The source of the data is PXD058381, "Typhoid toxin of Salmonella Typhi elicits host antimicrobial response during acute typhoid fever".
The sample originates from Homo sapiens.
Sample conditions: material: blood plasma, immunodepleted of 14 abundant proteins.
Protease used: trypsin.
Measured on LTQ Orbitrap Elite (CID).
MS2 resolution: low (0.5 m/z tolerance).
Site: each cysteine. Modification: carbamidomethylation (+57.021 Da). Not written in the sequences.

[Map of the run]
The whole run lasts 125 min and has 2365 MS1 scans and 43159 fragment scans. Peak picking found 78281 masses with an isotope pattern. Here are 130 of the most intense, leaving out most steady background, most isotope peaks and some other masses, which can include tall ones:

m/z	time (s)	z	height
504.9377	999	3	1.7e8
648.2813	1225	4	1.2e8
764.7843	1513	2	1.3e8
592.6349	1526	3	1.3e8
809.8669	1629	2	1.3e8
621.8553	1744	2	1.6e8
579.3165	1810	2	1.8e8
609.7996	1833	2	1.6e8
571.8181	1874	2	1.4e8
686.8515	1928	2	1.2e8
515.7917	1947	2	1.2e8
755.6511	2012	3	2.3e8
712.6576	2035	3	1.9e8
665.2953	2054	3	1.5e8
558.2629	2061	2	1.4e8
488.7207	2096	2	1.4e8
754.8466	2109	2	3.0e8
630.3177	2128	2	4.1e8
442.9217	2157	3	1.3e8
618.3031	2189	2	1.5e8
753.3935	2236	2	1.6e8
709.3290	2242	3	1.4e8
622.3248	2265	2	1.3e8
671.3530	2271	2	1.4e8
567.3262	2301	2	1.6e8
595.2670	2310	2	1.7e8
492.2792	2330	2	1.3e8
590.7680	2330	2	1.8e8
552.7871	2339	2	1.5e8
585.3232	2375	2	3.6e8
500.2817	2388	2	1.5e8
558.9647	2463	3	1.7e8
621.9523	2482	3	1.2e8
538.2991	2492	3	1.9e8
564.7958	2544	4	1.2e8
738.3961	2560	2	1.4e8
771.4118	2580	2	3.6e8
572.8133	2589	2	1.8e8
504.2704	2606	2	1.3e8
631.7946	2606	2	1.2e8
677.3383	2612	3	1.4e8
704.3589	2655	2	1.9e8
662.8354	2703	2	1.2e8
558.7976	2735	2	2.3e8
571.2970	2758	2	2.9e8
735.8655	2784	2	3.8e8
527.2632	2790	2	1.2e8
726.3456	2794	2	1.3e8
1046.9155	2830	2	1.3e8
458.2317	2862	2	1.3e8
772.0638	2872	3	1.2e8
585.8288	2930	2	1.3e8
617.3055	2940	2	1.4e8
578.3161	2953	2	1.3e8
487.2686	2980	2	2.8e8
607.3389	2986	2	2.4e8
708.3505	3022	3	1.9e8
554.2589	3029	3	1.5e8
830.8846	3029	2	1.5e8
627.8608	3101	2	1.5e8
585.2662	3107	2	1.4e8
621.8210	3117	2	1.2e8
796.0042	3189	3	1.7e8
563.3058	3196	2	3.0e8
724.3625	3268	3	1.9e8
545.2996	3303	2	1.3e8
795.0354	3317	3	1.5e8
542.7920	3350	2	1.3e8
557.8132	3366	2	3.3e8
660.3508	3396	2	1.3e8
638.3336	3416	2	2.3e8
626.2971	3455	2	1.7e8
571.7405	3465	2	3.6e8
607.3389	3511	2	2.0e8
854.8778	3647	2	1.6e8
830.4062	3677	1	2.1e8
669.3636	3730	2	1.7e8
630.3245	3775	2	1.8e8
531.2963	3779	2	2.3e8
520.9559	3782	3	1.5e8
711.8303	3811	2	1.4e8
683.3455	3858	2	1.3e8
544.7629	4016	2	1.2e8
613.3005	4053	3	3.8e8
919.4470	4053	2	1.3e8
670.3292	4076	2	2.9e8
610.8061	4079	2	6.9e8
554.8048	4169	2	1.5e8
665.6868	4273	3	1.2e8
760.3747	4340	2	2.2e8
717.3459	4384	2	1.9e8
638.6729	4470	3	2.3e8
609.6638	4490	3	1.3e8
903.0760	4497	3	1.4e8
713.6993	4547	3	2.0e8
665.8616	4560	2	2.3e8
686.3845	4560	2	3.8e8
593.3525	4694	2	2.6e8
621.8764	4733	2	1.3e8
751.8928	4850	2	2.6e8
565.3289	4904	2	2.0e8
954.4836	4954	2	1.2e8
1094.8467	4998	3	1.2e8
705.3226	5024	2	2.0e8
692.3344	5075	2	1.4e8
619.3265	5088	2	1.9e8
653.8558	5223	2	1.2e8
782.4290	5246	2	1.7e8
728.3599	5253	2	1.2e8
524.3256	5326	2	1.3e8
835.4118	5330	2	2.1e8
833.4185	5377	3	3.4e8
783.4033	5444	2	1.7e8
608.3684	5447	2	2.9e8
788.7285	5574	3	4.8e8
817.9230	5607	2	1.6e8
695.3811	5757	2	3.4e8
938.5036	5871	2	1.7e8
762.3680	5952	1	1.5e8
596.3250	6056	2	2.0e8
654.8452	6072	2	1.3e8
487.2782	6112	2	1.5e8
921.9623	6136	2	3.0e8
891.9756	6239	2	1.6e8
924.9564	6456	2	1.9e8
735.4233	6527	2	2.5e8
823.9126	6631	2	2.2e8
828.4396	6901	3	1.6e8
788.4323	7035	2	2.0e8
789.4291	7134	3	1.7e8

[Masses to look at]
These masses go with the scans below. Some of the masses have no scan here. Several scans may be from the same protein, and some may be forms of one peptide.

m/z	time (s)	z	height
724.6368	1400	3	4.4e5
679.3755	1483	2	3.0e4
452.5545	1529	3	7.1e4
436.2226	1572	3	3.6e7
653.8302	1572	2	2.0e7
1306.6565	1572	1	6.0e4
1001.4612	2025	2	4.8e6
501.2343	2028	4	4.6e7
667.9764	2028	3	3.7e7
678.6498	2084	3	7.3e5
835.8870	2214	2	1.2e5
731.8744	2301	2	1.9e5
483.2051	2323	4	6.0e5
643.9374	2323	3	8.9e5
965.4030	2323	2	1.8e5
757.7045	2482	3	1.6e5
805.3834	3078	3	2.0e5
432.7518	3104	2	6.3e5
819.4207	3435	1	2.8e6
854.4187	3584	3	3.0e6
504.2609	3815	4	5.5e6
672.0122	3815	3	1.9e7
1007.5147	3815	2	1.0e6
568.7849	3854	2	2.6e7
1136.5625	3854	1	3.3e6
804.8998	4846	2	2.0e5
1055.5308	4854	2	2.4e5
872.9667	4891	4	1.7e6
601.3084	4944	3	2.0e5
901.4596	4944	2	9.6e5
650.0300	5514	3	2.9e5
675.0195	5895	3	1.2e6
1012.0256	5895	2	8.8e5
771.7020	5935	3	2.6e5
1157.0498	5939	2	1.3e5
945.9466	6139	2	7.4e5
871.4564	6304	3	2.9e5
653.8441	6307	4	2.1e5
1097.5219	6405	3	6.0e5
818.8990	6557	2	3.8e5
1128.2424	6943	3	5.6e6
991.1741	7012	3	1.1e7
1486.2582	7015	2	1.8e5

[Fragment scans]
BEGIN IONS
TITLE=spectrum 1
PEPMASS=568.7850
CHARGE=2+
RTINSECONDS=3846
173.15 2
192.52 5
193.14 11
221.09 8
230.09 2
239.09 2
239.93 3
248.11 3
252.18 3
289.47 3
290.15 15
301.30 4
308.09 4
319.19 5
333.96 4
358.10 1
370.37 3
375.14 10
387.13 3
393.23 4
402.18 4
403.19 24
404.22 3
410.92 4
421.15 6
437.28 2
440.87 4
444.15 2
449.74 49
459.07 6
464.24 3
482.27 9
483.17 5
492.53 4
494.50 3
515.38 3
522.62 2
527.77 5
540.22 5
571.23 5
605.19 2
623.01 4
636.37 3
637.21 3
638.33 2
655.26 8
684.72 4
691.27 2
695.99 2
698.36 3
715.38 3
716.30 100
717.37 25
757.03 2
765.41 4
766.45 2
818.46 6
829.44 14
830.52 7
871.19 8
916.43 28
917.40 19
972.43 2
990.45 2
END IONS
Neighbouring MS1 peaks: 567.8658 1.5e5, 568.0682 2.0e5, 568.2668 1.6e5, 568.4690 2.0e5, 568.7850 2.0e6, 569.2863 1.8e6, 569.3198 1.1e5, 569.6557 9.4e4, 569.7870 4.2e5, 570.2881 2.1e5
Annotation: y(6) 716.30; y(8)-H2O 2+ 449.74; y(8) 916.43; y(6) isotope 717.37; b(4)-H2O 403.19; y(8) isotope 917.40; b(3)-H2O 290.15; y(7) 829.44; a(2) 193.14; y(4) 482.27; b(6) 655.26; b(2) 221.09; y(7) isotope 830.52; b(7) 818.46; b(4) 421.15; y(3) 319.19; b(3) 308.09; a(4) 393.23; y(4)-H2O 464.24; y(6)-H2O 698.36; y(2) 248.11; b(9)-H2O 972.43; b(9) 990.45
Best candidate: GYSIFSYATK
Certainty: firm

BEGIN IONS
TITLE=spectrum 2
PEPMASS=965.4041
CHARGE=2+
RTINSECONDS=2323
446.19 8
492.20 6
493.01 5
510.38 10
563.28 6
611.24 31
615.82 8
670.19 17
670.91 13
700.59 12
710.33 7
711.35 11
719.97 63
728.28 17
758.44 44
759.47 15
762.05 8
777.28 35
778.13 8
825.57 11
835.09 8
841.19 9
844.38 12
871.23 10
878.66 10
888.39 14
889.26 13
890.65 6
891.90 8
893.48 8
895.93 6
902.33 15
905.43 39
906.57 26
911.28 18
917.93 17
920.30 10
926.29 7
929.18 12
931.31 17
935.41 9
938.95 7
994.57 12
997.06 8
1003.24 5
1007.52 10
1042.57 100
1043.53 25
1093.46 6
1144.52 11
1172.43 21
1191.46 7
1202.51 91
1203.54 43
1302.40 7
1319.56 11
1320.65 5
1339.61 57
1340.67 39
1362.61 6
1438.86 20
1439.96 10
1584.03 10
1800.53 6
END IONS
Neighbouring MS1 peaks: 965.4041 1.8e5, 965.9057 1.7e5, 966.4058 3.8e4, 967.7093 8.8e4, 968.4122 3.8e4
Annotation: y(8) 1042.57; y(9) 1202.51; y(11) 2+ 719.97; y(10) 1339.61; y(6) 758.44; y(9) isotope 1203.54; y(7) 905.43; y(10) isotope 1340.67; y(12) 2+ 777.28; y(5) 611.24; y(7) isotope 906.57; y(8) isotope 1043.53; b(9) 1172.43; y(11) 1438.86; b(6) 728.28; y(6) isotope 759.47; b(7) or y(7)-NH3 888.39; b(10) 1319.56; y(4) 510.38; y(11) isotope 1439.96; y(13) 2+ 835.09; b(10)-NH3 1302.40; b(6)-H2O 710.33; a(5) 563.28; b(10) isotope 1320.65
Best candidate: CTDDVHCHFFTYATR
Certainty: firm

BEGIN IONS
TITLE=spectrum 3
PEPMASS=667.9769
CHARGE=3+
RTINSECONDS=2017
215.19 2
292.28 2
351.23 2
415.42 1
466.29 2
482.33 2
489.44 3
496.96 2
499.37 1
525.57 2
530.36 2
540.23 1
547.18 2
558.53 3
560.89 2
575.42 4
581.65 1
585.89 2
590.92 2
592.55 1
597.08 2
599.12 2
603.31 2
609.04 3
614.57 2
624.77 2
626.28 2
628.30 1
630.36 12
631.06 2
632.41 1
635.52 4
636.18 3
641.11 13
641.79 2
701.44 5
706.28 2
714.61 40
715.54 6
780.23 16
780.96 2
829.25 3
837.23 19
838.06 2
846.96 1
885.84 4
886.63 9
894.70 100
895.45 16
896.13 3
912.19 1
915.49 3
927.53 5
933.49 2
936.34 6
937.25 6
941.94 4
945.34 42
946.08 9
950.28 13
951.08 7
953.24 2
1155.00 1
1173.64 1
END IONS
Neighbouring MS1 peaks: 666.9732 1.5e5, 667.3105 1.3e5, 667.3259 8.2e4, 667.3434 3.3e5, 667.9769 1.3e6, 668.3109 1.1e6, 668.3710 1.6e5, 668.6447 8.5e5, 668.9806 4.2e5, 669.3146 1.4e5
Annotation: y(15) 2+ 894.70; y(16) 2+ 945.34; y(12) 2+ 714.61; y(14) 2+ 837.23; y(13) 2+ 780.23; y(11) 2+ 641.11; y(16) 3+ 630.36; y(6) 701.44; b(5) 575.42; y(4) 489.44; y(10) 2+ 560.89; y(9) 2+ 525.57
Best candidate: ITDNMFCAGYKPDEGKR
Certainty: firm

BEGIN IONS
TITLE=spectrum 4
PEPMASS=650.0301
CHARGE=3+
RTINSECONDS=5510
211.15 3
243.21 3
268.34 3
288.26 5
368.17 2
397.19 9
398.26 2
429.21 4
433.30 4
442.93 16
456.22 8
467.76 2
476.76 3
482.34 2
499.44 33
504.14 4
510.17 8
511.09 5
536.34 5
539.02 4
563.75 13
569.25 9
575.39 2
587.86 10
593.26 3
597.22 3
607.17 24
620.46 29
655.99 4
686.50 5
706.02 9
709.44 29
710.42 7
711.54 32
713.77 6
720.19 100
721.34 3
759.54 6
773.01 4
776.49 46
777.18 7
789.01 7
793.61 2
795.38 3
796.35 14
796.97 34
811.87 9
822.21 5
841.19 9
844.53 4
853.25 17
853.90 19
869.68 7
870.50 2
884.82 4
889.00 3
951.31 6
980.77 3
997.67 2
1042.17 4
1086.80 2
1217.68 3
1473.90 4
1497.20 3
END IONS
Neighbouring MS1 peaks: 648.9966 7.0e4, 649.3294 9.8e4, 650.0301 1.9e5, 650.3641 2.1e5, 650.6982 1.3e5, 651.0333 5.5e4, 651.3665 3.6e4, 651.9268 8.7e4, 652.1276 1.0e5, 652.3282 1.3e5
Annotation: y(13) 2+ 720.19; y(14) 2+ 776.49; y(9) 2+ 499.44; b(7) or b(13) 2+ 709.44; y(11) 2+ 620.46; y(8) 2+ 442.93; y(10) 2+ 563.75; y(15) 2+ 841.19; b(4) 397.19; b(5) 510.17; y(16) 2+ 869.68; b(9) 951.31; y(12) 2+ 655.99; b(2) 211.15; y(2)-NH3 243.21; y(9) 997.67; b(4) isotope 398.26
Best candidate: LN[Ammonia-loss]GEIQALELPQKAEALK
Certainty: fair

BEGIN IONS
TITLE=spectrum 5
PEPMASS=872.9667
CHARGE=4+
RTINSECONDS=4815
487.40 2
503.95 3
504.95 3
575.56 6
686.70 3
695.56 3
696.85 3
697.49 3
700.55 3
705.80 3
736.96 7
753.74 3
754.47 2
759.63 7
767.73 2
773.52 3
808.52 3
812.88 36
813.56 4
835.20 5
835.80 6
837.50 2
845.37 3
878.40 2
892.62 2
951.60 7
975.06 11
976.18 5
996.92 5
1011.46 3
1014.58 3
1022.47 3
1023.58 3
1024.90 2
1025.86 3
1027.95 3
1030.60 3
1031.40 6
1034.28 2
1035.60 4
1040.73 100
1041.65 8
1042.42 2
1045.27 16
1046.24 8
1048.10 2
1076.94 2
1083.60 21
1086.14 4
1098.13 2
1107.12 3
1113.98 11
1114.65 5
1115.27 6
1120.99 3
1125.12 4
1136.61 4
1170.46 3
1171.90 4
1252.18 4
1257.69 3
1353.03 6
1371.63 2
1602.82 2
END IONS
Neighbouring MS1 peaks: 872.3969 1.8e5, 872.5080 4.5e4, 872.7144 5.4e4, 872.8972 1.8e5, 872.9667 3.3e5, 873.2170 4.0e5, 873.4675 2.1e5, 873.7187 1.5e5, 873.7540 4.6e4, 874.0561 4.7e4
Annotation: y(19) 2+ 1045.27; y(20) 2+ 1113.98
Best candidate: LKKPVAFSDYIHPVCLPDRETAASLLQAGYK as its M+1 isotope
Certainty: fair
Not ruled out: LKKPVAFSDYIHPVCLPDRETAASLLQ[Deamidated]AGYK (speculative)
A deamidated peptide is hard to tell from a heavier isotope of the unmodified one.

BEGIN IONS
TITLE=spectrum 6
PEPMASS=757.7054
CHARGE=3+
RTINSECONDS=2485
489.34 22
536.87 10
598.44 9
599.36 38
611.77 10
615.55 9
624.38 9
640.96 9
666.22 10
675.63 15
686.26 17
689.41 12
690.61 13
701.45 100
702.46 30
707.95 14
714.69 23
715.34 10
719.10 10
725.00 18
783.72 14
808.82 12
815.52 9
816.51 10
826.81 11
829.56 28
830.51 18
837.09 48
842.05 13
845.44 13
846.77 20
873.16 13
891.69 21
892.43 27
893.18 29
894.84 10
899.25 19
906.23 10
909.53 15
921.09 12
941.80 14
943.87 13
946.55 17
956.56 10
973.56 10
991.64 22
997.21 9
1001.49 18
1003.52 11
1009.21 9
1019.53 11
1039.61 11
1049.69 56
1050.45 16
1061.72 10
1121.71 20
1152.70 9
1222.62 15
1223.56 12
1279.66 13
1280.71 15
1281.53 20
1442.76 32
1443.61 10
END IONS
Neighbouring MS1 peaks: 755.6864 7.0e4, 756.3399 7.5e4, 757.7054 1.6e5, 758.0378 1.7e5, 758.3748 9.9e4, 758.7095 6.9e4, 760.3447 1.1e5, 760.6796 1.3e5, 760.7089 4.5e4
Compared with scan 3, the neutral mass is about 269.19 Da heavier. Shared peaks include that scan's y(4), y(6), y(12) 2+ and y(14) 2+.
Annotation: y(6) 701.45; y(14) 2+ 837.09; b(5) 599.36; b(12) 1442.76; y(6) isotope 702.46; y(7) 829.56; y(12) 2+ 714.69; b(8) 991.64; y(4) 489.34; y(17) 2+ 1001.49; y(7) isotope 830.51; y(11) 1280.71; b(10) 1222.62; b(11) 1279.66; b(10) isotope 1223.56; b(16) 2+ 956.56; a(7) 816.51; b(12) isotope 1443.61; b(8)-H2O 973.56
Best candidate: IRITDNMFCAGYKPDEGKR
Certainty: firm

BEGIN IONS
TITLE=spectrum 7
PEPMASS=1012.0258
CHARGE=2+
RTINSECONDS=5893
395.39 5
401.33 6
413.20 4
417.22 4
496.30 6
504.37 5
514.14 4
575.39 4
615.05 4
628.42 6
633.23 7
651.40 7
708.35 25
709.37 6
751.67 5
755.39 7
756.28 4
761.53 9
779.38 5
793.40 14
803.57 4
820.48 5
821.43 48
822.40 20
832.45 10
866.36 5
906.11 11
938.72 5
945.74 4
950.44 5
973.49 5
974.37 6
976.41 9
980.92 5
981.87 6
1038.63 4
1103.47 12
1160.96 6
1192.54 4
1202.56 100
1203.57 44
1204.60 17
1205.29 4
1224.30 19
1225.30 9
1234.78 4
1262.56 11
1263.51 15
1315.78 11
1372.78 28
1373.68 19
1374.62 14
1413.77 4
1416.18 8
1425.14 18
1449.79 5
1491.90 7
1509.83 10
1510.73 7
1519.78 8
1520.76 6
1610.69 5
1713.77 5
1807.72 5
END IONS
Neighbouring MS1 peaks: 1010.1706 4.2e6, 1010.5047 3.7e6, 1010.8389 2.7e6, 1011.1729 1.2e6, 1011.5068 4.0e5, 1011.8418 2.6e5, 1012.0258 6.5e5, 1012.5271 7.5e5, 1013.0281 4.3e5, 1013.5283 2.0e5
Annotation: y(11) 1202.56; b(8) 821.43; y(11) isotope 1203.57; y(13) 1372.78; b(7) 708.35; b(8) isotope 822.40; y(13) isotope 1373.68; a(8) 793.40; y(12) 1315.78; b(12) 1262.56; y(17) 2+ 906.11; y(8) 832.45; y(14) 1509.83; y(7) 761.53; b(14) 1519.78; b(6)-H2O 633.23; y(14) isotope 1510.73; y(14) 2+ 755.39; b(6) 651.40; b(5)-H2O 496.30; b(14) isotope 1520.76; b(7) isotope 709.37; y(5) 504.37; b(4)-H2O 395.39; y(15) 1610.69; y(6) 575.39; b(4) 413.20; y(4) 417.22; b(5) 514.14; b(8)-H2O 803.57
Best candidate: [Formyl]-LAVTTHGLPCLAWASAQAK
Certainty: good

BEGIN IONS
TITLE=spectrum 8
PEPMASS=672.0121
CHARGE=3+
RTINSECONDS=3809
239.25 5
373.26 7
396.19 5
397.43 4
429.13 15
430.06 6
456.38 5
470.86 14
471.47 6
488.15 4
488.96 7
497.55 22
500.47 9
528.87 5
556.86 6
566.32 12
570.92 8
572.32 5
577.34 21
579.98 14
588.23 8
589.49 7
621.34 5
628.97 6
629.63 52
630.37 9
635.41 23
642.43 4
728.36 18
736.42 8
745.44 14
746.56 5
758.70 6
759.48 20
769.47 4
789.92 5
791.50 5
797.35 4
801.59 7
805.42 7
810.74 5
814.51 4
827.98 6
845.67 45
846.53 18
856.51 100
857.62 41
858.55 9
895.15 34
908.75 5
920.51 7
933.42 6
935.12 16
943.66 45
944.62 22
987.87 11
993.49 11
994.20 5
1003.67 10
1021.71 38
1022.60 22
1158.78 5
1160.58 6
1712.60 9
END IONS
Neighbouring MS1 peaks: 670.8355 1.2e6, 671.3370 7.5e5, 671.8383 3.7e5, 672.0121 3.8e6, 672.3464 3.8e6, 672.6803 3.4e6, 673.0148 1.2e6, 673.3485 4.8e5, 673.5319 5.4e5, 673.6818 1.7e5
Annotation: y(7) 856.51; y(16) 3+ 629.63; y(16) 2+ 943.66; y(14) 2+ 845.67; y(7) isotope 857.62; b(9) 1021.71; y(15) 2+ 895.15; y(10) 2+ 635.41; y(8) 2+ 497.55; b(9) isotope 1022.60; y(6) 759.48; y(7) 2+ 429.13; b(7) 745.44; b(10) 2+ 579.98; y(8) 993.49; b(9)-H2O 1003.67; b(6) 630.37; y(4) 500.47; y(12) 2+ 736.42; b(10)-H2O 2+ 570.92; b(7) 2+ 373.26; b(16) 2+ 920.51; b(7) isotope 746.56; b(10) 1158.78; b(4) 396.19; b(14) 2+ 814.51; y(5)-H2O 642.43
Best candidate: KPVAFSDYIHPVCLPDR
Certainty: firm

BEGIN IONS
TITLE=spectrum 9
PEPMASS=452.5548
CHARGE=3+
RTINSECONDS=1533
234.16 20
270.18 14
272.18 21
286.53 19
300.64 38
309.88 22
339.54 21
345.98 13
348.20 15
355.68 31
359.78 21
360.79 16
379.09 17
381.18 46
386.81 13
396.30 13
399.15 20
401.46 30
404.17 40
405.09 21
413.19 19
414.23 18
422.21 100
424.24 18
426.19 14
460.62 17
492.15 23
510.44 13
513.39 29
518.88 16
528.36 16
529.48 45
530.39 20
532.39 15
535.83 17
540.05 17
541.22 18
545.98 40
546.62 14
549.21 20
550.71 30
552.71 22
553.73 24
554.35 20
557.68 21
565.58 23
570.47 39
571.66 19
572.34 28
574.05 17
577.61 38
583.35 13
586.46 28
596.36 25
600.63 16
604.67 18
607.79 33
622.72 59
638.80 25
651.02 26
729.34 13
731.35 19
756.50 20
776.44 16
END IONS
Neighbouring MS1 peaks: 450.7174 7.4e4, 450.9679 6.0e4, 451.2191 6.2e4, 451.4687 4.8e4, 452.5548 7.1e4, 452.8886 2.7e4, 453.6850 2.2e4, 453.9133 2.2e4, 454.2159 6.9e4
Annotation: none
Best candidate: none found

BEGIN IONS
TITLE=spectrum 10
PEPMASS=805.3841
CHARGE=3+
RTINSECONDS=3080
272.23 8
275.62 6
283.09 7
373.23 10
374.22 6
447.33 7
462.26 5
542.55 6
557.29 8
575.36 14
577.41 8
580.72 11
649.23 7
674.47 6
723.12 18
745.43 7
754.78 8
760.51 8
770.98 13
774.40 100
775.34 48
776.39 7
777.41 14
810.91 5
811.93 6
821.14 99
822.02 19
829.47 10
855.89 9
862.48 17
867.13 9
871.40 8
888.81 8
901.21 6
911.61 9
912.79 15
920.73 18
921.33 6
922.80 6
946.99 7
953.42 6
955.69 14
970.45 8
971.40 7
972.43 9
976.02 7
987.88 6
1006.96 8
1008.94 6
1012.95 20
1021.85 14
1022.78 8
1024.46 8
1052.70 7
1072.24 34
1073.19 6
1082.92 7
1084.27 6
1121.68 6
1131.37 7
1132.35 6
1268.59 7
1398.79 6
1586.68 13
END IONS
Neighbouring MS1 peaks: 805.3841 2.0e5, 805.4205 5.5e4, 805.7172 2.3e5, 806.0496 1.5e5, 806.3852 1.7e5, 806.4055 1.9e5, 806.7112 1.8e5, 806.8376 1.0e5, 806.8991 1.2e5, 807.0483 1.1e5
Annotation: b(6) 774.40; y(15) 2+ 821.14; b(19) 2+ 1072.24; b(18)-NH3 2+ or b(18)-H2O 2+ 1012.95; b(16) 2+ 920.73; y(13) 2+ 723.12; b(18) 2+ 1021.85; y(5) 575.36; b(13) 2+ 770.98; y(3) 373.23; b(16)-H2O 2+ 911.61; b(4)-NH3 or y(5)-H2O 557.29; b(8) 970.45; y(2) 272.23; b(7) 871.40; b(17)-H2O 2+ 946.99; b(8)-NH3 953.42; y(17) 2+ 921.33; y(6) 674.47
Best candidate: RQECSIPVCGQD[Dehydrated]QVTVAMTPR
Certainty: fair

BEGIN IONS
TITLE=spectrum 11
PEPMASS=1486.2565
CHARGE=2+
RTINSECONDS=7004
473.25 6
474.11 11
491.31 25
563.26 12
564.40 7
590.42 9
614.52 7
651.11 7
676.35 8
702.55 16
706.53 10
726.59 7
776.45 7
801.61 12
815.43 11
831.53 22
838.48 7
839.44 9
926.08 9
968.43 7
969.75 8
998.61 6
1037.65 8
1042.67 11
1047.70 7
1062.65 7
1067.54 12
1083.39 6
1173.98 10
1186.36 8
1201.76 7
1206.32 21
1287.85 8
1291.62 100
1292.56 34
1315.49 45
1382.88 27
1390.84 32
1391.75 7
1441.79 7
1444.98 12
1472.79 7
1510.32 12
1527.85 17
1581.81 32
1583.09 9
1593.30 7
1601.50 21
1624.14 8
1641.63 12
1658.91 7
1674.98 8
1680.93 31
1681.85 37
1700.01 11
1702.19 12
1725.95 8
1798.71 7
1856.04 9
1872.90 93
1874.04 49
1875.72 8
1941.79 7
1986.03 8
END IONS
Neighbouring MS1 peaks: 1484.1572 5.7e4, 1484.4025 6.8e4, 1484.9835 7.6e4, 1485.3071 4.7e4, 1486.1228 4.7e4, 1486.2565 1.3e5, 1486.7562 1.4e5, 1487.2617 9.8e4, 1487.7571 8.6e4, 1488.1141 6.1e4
Annotation: y(11) 1291.62; y(16) 1872.90; y(16) isotope 1874.04; y(23) 2+ 1315.49; b(15) isotope 1681.85; y(11) isotope 1292.56; y(12) 1390.84; b(14) 1581.81; b(15) 1680.93; y(4) 491.31; y(7) 831.53; y(13) 1527.85; b(13) 1444.98; y(16)-NH3 1856.04; y(5) 590.42; y(17)-H2O 1986.03; y(14) 1674.98; y(9) 1047.70; y(12) isotope 1391.75; b(9) 968.43; y(21) 2+ 1201.76; y(4)-H2O 473.25
Best candidate: LNDLNSVLVMPTFHVPFTDLQVPSCK
Certainty: good

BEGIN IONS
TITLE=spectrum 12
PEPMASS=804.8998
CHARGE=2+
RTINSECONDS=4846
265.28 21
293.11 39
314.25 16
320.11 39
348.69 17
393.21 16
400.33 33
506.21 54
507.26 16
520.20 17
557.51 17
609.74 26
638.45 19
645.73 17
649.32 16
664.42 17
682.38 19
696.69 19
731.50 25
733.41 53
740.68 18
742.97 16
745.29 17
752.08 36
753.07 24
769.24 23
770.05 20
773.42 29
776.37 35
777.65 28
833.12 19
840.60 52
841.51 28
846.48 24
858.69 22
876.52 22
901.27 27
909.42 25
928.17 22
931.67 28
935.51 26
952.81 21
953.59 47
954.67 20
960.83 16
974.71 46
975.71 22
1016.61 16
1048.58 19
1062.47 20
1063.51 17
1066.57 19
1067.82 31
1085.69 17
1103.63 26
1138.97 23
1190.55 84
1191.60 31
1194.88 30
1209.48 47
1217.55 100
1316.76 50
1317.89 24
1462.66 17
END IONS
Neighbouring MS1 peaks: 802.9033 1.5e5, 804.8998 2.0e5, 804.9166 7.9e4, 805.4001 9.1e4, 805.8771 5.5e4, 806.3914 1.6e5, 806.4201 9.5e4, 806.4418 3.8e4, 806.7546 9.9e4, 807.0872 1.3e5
Annotation: y(10) 1217.55; y(4) 506.21; y(6) 733.41; y(11) 1316.76; y(8) 974.71; b(2) 293.11; b(9) 1103.63; y(11) isotope 1317.89; y(7) 846.48; b(7) 876.52; y(8) isotope 975.71; a(2) 265.28; b(12) 1462.66; b(6)-H2O 745.29; b(9)-H2O or y(9)-NH3 1085.69; y(3) 393.21
Best candidate: YEVDQQIQVLMDK
Certainty: firm

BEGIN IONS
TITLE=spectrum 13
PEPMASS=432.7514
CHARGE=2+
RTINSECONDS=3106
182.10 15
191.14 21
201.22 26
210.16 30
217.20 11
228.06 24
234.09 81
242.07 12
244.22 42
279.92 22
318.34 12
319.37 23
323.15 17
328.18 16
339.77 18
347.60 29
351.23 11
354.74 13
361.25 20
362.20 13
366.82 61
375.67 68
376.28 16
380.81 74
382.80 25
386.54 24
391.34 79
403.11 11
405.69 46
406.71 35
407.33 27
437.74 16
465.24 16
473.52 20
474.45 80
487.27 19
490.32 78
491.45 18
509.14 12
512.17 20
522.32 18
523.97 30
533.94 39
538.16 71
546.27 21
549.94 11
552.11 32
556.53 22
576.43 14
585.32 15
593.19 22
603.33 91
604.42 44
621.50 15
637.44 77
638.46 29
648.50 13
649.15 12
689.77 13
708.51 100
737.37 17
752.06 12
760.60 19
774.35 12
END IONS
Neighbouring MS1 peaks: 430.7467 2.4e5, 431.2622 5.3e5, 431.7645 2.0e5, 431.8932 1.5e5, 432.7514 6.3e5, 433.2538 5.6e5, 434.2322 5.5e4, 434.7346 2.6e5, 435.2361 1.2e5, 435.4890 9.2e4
Annotation: y(6) 708.51; b(4) 474.45; y(3) 391.34; y(4) 490.32; y(5) 637.44; y(2) 244.22; b(2)-H2O 210.16; y(5) isotope 638.46; y(5) 2+ 319.37; y(4) isotope 491.45; b(5) 621.50; y(6) 2+ 354.74
Best candidate: [Formyl]-KAFVFPK
Certainty: fair
Not ruled out: K[Formyl]AFVFPK (speculative)
Localization is not certain.

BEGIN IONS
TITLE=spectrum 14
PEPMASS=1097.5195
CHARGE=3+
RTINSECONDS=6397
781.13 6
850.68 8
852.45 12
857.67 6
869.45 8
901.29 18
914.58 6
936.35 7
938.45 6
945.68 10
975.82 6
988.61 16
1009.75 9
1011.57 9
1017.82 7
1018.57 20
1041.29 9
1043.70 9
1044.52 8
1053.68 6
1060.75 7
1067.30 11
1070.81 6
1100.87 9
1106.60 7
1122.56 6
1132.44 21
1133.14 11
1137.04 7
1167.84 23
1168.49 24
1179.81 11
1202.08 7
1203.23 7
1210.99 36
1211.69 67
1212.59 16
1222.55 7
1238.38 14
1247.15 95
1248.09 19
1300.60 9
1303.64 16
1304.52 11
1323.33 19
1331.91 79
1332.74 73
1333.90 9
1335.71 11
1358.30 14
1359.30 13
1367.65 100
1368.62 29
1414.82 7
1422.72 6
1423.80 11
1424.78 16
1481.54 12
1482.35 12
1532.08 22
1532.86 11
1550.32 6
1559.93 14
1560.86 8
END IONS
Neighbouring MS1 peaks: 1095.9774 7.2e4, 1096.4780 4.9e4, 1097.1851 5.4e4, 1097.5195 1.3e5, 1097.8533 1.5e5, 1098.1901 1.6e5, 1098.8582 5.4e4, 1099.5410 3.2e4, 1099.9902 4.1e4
Annotation: y(25) 2+ 1367.65; y(22) 2+ 1247.15; y(24) 2+ 1331.91; y(21) 2+ 1211.69; y(20) 2+ 1168.49; y(28) 2+ 1532.08; y(19) 2+ 1132.44; y(17) 2+ 1018.57; y(15) 2+ 901.29; y(23) 2+ 1303.64; y(27) 2+ 1481.54; b(9)-NH3 852.45; b(9) 869.45; y(9) 1106.60; b(12)-H2O 1122.56; b(10)-H2O 938.45; y(12) 1422.72
Best candidate: LNTDIAGLASAIDM[Oxidation]STN[Deamidated]YNSDSLHFSNVFR
Certainty: tentative
Not ruled out: LNTDIAGLASAIDM[Oxidation]STNYN[Deamidated]SDSLHFSNVFR (speculative); LNTDIAGLASAIDM[Oxidation]STNYNSDSLHFSN[Deamidated]VFR (speculative)
Localization is not certain.

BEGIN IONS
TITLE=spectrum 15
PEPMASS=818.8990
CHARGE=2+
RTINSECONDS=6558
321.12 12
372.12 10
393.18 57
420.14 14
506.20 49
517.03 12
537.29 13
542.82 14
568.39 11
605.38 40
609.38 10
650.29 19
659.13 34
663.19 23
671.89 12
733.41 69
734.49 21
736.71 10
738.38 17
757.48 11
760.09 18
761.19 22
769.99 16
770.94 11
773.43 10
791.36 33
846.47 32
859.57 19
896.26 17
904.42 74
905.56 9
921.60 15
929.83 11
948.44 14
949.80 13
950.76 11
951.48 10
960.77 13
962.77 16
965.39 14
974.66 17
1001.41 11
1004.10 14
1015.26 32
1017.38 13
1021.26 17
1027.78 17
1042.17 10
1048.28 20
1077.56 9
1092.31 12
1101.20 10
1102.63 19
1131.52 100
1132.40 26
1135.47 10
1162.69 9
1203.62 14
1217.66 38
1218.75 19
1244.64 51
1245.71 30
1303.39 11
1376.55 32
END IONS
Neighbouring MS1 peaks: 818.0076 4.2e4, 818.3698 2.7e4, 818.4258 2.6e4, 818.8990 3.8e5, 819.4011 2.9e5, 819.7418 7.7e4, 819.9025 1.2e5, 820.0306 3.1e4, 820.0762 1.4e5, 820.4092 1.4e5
Against scan 12, the neutral mass is about 28.00 Da heavier. The peaks in common include scan 12's y(3), y(4), y(6), y(7), y(8) and y(10). Shifted by that mass: scan 12's b(2) to 321.12, b(7) to 904.42, b(9) to 1131.52.
Annotation: b(9) 1131.52; b(7) 904.42; y(6) 733.41; y(3) 393.18; b(10) 1244.64; y(4) 506.20; y(5) 605.38; y(10) 1217.66; y(11) 2+ 659.13; b(6) 791.36; y(7) 846.47; b(10) isotope 1245.71; b(9) isotope 1132.40; b(5) 663.19; y(6) isotope 734.49; y(10) isotope 1218.75; y(9) 1102.63; y(8) 974.66; b(3) 420.14; b(2) 321.12; y(10) 2+ 609.38; b(7) isotope 905.56
Best candidate: [Formyl]-YEVDQQIQVLMDK
Certainty: good

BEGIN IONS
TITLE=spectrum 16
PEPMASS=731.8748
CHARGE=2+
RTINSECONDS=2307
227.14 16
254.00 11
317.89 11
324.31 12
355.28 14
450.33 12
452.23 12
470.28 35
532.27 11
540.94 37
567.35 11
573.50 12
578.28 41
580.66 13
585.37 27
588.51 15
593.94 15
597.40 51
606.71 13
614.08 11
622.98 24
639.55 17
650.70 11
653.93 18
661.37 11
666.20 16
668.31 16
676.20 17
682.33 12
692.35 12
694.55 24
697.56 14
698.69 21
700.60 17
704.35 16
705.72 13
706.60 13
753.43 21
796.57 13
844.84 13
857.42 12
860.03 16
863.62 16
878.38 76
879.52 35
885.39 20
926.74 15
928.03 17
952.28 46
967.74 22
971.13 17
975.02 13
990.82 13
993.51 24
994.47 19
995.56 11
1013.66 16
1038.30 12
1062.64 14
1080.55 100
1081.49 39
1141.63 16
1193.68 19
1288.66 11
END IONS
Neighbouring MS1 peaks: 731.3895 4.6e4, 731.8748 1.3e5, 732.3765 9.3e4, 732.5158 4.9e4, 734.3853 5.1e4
Annotation: y(8) 1080.55; y(6) 878.38; y(9) 2+ 597.40; y(4) 578.28; y(8) isotope 1081.49; y(8) 2+ 540.94; y(6) isotope 879.52; b(4) 470.28; b(5) 585.37; y(7) 993.51; b(7) 885.39; y(7) isotope 994.47; y(9) 1193.68; y(10) 2+ 653.93; b(8) 1013.66; b(9) 1141.63; a(3) 355.28; y(3) 450.33; b(4)-H2O 452.23; a(7) 857.42; b(5)-H2O 567.35; b(10) 1288.66
Best candidate: [Formyl]-KIISDYHQQFR
Certainty: fair
Not ruled out: K[Formyl]IISDYHQQFR (speculative)
Localization is not certain.

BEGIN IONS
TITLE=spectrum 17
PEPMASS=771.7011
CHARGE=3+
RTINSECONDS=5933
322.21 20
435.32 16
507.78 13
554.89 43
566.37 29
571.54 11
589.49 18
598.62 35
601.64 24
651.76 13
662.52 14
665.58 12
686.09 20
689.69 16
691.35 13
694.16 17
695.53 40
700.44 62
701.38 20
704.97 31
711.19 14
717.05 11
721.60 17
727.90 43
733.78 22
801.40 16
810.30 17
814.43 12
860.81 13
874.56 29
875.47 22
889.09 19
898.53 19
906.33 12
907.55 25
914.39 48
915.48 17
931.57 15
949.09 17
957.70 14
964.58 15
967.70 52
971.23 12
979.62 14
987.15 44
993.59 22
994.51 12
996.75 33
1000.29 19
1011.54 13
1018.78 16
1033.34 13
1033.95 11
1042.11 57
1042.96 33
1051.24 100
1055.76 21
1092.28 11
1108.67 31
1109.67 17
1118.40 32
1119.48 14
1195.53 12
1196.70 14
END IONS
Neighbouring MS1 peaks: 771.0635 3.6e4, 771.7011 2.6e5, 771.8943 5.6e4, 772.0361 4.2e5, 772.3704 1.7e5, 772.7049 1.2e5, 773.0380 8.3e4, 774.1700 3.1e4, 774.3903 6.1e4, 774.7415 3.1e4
Annotation: y(18) 2+ 1051.24; y(11) 2+ 700.44; y(15) 2+ or b(9) 914.39; y(8) 2+ 554.89; y(9) 2+ 598.62; b(18) 2+ 996.75; b(11) 1118.40; y(8) 1108.67; b(16) 2+ 874.56; y(4) 566.37; y(7)-H2O 993.59; y(2) 322.21; y(8) isotope 1109.67; y(3) 435.32; b(8) 801.40; b(11) isotope 1119.48; b(13) 2+ 651.76; y(7) 1011.54; y(7)-H2O isotope 994.51; y(9) 1195.53; y(5) 665.58
Best candidate: IVEGSDAEIGM[Oxidation]SPW[Dioxidation]QVMLFR
Certainty: good

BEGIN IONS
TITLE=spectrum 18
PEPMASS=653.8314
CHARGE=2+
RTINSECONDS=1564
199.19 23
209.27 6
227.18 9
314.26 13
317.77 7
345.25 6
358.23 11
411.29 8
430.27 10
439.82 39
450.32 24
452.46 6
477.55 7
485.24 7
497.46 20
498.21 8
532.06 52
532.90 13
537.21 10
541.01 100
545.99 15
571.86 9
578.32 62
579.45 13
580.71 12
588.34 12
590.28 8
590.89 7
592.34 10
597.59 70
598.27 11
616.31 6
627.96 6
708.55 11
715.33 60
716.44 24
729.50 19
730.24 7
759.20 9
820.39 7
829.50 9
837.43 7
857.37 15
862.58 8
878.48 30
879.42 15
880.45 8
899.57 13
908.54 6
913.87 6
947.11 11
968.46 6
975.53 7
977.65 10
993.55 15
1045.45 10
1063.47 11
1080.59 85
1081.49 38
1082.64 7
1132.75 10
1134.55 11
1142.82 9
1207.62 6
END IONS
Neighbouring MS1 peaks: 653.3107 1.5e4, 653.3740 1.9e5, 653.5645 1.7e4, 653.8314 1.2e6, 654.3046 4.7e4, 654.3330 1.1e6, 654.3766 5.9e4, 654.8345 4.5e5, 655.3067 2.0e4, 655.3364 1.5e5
Annotation: y(8) 2+ 541.01; y(8) 1080.59; y(9) 2+ 597.59; y(4) 578.32; y(5) 715.33; y(6) 2+ 439.82; y(8) isotope 1081.49; y(6) 878.48; y(5) isotope 716.44; y(3) 450.32; a(2) 199.19; y(7) 2+ 497.46; b(6) 729.50; y(6) isotope 879.42; y(7) 993.55; b(7) 857.37; y(4) isotope 579.45; b(3) 314.26; y(9)-H2O 2+ 588.34; y(8)-NH3 1063.47; y(5) 2+ 358.23; b(5) 592.34; b(2) 227.18; a(7) 829.50; b(4)-H2O 411.29; y(7)-H2O 975.53; b(8)-NH3 968.46; b(2)-H2O 209.27
Best candidate: IISDYHQQFR
Certainty: firm

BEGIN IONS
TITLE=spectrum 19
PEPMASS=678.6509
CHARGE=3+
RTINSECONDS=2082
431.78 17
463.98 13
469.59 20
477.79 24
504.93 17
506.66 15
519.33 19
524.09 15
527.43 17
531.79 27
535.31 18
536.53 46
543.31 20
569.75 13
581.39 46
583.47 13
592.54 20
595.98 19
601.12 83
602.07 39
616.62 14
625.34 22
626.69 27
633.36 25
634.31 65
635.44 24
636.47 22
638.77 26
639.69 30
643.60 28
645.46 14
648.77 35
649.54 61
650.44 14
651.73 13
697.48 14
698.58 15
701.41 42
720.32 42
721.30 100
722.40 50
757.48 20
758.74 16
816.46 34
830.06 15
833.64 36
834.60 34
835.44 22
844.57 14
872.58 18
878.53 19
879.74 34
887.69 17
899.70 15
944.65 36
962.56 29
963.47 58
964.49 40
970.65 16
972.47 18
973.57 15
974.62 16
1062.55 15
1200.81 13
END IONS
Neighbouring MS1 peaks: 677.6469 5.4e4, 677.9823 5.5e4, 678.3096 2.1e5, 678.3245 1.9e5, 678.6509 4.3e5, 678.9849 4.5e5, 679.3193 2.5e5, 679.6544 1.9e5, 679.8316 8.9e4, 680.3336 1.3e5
Annotation: y(6) 721.30; b(11) 2+ 601.12; y(5) 634.31; y(8) 963.47; y(6) isotope 722.40; b(10) 2+ 536.53; y(8) isotope 964.49; b(17) 2+ 944.65; b(16) 2+ 879.74; y(11) 2+ 639.69; y(9) 2+ 531.79; y(5) isotope 635.44; b(7) 757.48; y(4) 519.33; y(10) 2+ 595.98; b(9) 972.47; b(10)-H2O 2+ 527.43; b(14) 2+ 758.74; y(9) 1062.55; b(8) 844.57
Best candidate: IHSGSFQSQVELSN[Deamidated]DQEK
Certainty: good
Not ruled out: IHSGSFQSQVELSNDQ[Deamidated]EK (speculative)
Localization is not certain.

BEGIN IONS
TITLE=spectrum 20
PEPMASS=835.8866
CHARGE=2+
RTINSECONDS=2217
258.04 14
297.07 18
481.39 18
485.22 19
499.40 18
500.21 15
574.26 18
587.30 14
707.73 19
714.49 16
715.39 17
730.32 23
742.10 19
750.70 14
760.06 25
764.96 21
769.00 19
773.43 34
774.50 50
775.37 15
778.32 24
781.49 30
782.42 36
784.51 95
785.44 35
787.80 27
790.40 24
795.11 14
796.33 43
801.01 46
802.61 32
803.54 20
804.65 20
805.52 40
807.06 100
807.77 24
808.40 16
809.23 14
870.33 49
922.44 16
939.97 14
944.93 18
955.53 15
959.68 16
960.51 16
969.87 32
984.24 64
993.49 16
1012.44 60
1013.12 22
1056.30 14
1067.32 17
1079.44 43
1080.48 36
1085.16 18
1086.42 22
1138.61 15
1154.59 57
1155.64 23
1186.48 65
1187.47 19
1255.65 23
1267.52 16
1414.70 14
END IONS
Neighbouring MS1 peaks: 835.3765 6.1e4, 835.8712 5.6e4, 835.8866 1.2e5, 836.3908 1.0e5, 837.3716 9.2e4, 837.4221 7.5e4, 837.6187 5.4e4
Annotation: y(9) 1154.59; y(10) 1255.65; y(9) isotope 1155.64; b(7) 574.26; b(4)-H2O 297.07; b(3) 258.04
Best candidate: [Formyl]-AASGTTGTYQEWKDK
Certainty: speculative
Not ruled out: AAS[Formyl]GTTGTYQEWKDK (speculative)
Localization is not certain.

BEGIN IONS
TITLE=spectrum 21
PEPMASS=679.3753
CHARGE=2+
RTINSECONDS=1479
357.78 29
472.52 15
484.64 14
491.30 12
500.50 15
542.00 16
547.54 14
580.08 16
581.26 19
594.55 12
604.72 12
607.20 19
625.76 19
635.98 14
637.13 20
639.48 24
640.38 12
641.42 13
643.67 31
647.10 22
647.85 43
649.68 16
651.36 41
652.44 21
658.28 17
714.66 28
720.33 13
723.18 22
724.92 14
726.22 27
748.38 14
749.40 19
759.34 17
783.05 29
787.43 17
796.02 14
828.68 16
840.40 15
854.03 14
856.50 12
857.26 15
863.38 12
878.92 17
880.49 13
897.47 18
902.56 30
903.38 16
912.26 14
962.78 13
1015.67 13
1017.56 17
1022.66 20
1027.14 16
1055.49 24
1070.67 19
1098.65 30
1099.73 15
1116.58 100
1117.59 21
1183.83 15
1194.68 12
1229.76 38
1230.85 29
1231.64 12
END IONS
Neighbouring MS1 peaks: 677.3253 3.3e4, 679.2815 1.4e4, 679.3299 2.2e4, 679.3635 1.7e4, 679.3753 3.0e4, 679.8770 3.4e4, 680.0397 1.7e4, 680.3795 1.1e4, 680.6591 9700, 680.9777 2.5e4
Annotation: y(9) 1116.58; y(10) 1229.76; y(7) 902.56; y(10) isotope 1230.85; b(9) 1055.49; y(9) isotope 1117.59; y(5) 658.28; y(6) 787.43; y(7) isotope 903.38; b(7) 828.68; b(10) 1183.83; y(8) 1015.67; y(5)-NH3 641.42
Best candidate: KLTIS[Formyl]EQNIQR
Certainty: good

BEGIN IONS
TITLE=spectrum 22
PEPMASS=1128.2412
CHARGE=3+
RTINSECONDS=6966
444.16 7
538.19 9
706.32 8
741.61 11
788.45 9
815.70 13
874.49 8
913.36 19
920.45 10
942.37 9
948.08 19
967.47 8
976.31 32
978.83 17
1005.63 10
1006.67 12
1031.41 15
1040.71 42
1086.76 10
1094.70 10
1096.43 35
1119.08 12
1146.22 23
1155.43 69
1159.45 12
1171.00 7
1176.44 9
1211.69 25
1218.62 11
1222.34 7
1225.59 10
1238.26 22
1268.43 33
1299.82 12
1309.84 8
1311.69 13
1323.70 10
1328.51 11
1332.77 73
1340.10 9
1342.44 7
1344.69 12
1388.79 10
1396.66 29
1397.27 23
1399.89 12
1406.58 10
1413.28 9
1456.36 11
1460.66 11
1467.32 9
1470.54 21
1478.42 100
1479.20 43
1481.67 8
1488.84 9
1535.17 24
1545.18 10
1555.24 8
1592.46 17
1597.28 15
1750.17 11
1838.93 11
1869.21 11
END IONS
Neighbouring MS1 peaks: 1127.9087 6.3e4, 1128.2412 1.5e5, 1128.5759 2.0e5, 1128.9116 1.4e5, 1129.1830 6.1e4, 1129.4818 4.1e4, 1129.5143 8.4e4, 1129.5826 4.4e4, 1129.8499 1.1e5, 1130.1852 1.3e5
Annotation: y(26) 2+ 1478.42; y(12) 1332.77; y(21) 2+ 1155.43; y(19) 2+ 1040.71; y(23) 2+ 1268.43; y(18) 2+ 976.31; y(25) 2+ 1396.66; y(22) 2+ 1211.69; y(27) 2+ 1535.17; y(21)-H2O 2+ 1146.22; y(13) or b(26)-H2O 2+ 1460.66; y(24)-H2O 2+ 1323.70; b(8)-H2O 942.37; y(7)-NH3 788.45; b(13) 1488.84; y(6) 706.32; y(16)-H2O 2+ 874.49; b(28) 2+ 1555.24; y(4) 444.16
Best candidate: AQNLYQELLTQEGQASFQGLKDNVFDGLVR as its M+1 isotope
Certainty: tentative
Not ruled out: AQNLYQELLTQEGQASFQGLKDN[Deamidated]VFDGLVR (speculative); AQNLYQELLTQEGQ[Deamidated]ASFQGLKDNVFDGLVR (speculative)

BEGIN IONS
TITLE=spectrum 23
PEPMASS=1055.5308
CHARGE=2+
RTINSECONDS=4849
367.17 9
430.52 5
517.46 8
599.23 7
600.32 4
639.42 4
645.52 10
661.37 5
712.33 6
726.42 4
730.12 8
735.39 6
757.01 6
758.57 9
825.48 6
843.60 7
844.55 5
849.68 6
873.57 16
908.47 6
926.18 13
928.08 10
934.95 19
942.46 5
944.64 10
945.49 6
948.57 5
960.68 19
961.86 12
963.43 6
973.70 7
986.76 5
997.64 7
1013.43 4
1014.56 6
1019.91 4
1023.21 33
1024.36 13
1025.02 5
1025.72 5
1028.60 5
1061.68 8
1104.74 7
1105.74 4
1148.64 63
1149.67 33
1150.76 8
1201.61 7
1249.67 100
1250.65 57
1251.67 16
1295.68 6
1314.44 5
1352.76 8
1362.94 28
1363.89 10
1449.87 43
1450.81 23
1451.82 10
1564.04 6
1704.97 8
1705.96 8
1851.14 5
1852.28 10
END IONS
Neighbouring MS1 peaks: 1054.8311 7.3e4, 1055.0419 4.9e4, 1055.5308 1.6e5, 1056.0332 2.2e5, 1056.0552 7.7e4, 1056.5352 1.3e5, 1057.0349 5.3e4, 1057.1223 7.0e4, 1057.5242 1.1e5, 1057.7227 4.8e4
Annotation: y(12) 1249.67; y(11) 1148.64; y(12) isotope 1250.65; y(14) 1449.87; y(11) isotope 1149.67; y(13) 1362.94; y(14) isotope 1450.81; y(9) 960.68; y(8) 873.57; y(9) isotope 961.86; b(9)-H2O 944.64; y(6) 645.52; y(13) isotope 1363.89; y(7) 758.57; y(5) 517.46; y(10) 1061.68; b(13) 1352.76; b(8)-H2O 843.60; b(9)-H2O isotope 945.49; y(4) 430.52; b(18) 1851.14; b(6) 661.37
Best candidate: YED[Dehydrated]GTLSLTSTSDLQSGIIK
Certainty: tentative
Not ruled out: YEDGT[Dehydrated]LSLTSTSDLQSGIIK (speculative); YE[Dehydrated]DGTLSLTSTSDLQSGIIK (speculative)
Localization is not certain.

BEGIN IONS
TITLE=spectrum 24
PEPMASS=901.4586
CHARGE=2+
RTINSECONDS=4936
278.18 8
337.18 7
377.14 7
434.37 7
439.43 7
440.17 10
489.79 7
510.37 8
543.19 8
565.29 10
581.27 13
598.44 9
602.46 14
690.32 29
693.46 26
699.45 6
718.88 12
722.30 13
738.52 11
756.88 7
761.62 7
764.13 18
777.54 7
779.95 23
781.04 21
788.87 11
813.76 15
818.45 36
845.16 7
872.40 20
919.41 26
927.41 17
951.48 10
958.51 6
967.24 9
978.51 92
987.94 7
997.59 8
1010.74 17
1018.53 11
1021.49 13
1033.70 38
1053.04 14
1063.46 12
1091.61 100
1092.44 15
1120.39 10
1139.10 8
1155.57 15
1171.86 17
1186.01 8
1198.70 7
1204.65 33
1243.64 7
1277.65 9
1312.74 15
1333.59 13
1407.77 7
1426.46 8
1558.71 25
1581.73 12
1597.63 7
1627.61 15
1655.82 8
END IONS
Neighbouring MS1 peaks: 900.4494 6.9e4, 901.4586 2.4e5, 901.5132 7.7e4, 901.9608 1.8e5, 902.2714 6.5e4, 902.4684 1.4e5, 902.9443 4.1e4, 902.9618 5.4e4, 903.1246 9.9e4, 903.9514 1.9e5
Annotation: y(10) 1091.61; y(9) 978.51; y(8) 818.45; y(11) 1204.65; y(6) 690.32; b(6)-H2O 693.46; y(14) 1558.71; y(14) 2+ 779.95; b(12) 1312.74; y(10) isotope 1092.44; y(12) 1333.59; b(5)-NH3 581.27; b(5) 598.44; b(13)-H2O 1407.77; b(14) 2+ 756.88; y(3) 377.14; y(9) 2+ 489.79; y(7) 761.62
Best candidate: [Formyl]-KSPQELLCGASLISDR
Certainty: good

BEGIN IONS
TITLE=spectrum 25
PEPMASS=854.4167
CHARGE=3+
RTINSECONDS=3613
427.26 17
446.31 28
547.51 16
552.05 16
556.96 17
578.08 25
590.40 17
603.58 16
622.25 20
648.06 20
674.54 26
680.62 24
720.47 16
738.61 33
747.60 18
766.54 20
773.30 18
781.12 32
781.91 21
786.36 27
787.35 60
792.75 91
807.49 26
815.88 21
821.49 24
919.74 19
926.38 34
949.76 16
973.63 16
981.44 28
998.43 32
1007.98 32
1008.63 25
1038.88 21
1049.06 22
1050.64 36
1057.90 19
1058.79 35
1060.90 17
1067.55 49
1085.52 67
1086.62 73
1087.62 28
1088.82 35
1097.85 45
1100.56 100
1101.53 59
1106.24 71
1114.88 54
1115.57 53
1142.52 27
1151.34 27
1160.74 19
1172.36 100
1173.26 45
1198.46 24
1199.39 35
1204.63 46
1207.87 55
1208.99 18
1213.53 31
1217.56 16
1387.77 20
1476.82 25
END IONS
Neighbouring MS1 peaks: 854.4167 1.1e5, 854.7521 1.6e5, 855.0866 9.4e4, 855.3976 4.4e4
Annotation: b(21) 2+ 1172.36; b(10) 1086.62; y(9) 1085.52; b(22) 2+ 1207.87; b(20) 2+ 1114.88; b(17) 2+ 926.38; b(14) 2+ 738.61; y(8) 998.43; y(10) 1213.53; b(10) isotope 1087.62; y(8)-NH3 981.44; y(4) 446.31; b(13) 2+ 674.54; b(19)-H2O 2+ 1049.06; b(19) 2+ 1057.90; b(9) 973.63
Best candidate: GM[Oxidation]TRPLSTLISSSQSCQYTLDAK as its M+1 isotope
Certainty: good

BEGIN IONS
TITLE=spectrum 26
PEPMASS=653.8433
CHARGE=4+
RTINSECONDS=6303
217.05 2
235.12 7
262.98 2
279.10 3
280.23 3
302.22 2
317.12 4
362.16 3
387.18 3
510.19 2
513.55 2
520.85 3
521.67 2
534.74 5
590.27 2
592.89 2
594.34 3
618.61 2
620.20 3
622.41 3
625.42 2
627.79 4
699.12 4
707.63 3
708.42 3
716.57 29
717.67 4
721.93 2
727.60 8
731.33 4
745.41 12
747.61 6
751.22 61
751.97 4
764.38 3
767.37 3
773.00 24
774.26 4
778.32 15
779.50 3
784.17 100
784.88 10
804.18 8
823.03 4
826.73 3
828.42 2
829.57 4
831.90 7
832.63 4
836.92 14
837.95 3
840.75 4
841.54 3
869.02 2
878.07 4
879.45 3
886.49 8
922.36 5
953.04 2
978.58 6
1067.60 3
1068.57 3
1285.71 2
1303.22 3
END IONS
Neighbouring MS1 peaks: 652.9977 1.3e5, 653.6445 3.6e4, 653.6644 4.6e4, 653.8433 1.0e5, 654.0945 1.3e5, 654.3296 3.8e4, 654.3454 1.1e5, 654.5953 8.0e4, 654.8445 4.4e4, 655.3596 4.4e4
Annotation: y(21) 3+ 784.17; y(20) 3+ 751.22; y(12) 2+ 716.57; y(13) 2+ 773.00; y(21)-H2O 3+ 778.32; y(20)-H2O 3+ or y(20)-NH3 3+ 745.41; y(15) 2+ 886.49; y(19) 3+ 727.60; a(2) 235.12; y(17) 2+ 978.58; y(14) 2+ 829.57; b(10) 1068.57; b(3) 362.16; b(2) 262.98
Best candidate: N[Deamidated]FVASHIANILNSEELDIQDLKK
Certainty: good

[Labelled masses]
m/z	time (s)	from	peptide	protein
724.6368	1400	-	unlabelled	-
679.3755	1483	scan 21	KLTIS[Formyl]EQNIQR	APOB
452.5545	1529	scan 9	unlabelled	-
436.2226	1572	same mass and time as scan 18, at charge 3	IISDYHQQFR	APOB
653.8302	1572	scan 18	IISDYHQQFR	APOB
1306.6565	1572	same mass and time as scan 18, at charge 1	IISDYHQQFR	APOB
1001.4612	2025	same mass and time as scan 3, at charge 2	ITDNMFCAGYKPDEGKR	F2
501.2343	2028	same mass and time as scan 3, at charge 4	ITDNMFCAGYKPDEGKR	F2
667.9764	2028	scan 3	ITDNMFCAGYKPDEGKR	F2
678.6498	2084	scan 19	IHSGSFQSQVELSN[Deamidated]DQEK (site uncertain)	APOB
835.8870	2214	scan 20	[Formyl]-AASGTTGTYQEWKDK (only a guess)	APOB, if the peptide is right
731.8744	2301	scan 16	[Formyl]-KIISDYHQQFR (site uncertain)	APOB
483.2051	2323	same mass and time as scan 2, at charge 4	CTDDVHCHFFTYATR	F11
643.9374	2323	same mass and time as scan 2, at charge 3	CTDDVHCHFFTYATR	F11
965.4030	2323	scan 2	CTDDVHCHFFTYATR	F11
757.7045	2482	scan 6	IRITDNMFCAGYKPDEGKR	F2
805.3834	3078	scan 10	RQECSIPVCGQD[Dehydrated]QVTVAMTPR (uncertain)	F2, if the peptide is right
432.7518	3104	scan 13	[Formyl]-KAFVFPK (site uncertain)	CRP
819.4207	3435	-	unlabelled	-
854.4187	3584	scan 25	GM[Oxidation]TRPLSTLISSSQSCQYTLDAK as its M+1 isotope	APOB
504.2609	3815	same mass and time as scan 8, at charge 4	KPVAFSDYIHPVCLPDR	F2
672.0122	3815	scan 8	KPVAFSDYIHPVCLPDR	F2
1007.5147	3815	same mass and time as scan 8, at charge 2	KPVAFSDYIHPVCLPDR	F2
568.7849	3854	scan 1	GYSIFSYATK	CRP
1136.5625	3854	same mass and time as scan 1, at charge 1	GYSIFSYATK	CRP
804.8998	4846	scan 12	YEVDQQIQVLMDK	APOB
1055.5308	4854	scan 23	YED[Dehydrated]GTLSLTSTSDLQSGIIK (site uncertain)	APOB
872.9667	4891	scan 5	LKKPVAFSDYIHPVCLPDRETAASLLQAGYK as its M+1 isotope (uncertain)	F2
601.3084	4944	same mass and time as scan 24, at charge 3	[Formyl]-KSPQELLCGASLISDR	F2
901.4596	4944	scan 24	[Formyl]-KSPQELLCGASLISDR	F2
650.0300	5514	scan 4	LN[Ammonia-loss]GEIQALELPQKAEALK (uncertain)	APOB, if the peptide is right
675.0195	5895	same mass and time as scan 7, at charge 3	[Formyl]-LAVTTHGLPCLAWASAQAK	F2
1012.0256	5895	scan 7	[Formyl]-LAVTTHGLPCLAWASAQAK	F2
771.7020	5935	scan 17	IVEGSDAEIGM[Oxidation]SPW[Dioxidation]QVMLFR	F2
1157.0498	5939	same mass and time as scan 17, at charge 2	IVEGSDAEIGM[Oxidation]SPW[Dioxidation]QVMLFR	F2
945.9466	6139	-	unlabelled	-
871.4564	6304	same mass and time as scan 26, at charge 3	N[Deamidated]FVASHIANILNSEELDIQDLKK	APOB
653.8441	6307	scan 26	N[Deamidated]FVASHIANILNSEELDIQDLKK	APOB
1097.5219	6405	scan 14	LNTDIAGLASAIDM[Oxidation]STN[Deamidated]YNSDSLHFSNVFR (site uncertain)	APOB
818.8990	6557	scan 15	[Formyl]-YEVDQQIQVLMDK	APOB
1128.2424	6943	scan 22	AQNLYQELLTQEGQASFQGLKDNVFDGLVR as its M+1 isotope (modification uncertain)	APOB
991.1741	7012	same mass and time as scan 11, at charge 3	LNDLNSVLVMPTFHVPFTDLQVPSCK	APOB
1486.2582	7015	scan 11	LNDLNSVLVMPTFHVPFTDLQVPSCK	APOB

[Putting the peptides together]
- Scans 1 and 13: 2 peptides of C-reactive protein (CRP, P02741). These scans cover residues 25-31 and 66-75 of its 224 residues.
- Scans 3, 5, 6, 7, 8, 17 and 24: 7 peptides of Prothrombin (F2, P00734). These scans cover residues 225-243, 364-399, 468-498 and 542-560 of its 622 residues. Scan 10 may belong here too.
- Scans 11, 12, 14, 15, 16, 18, 19, 21, 22, 23, 25 and 26: 11 peptides of Apolipoprotein B-100 (APOB, P04114). These scans cover residues 230-252, 334-344, 591-613, 1537-1556, 1868-1897, 2348-2360, 3639-3656, 3737-3762, 4148-4177 and 4486-4496 of its 4563 residues. Scans 4 and 20 may belong here too.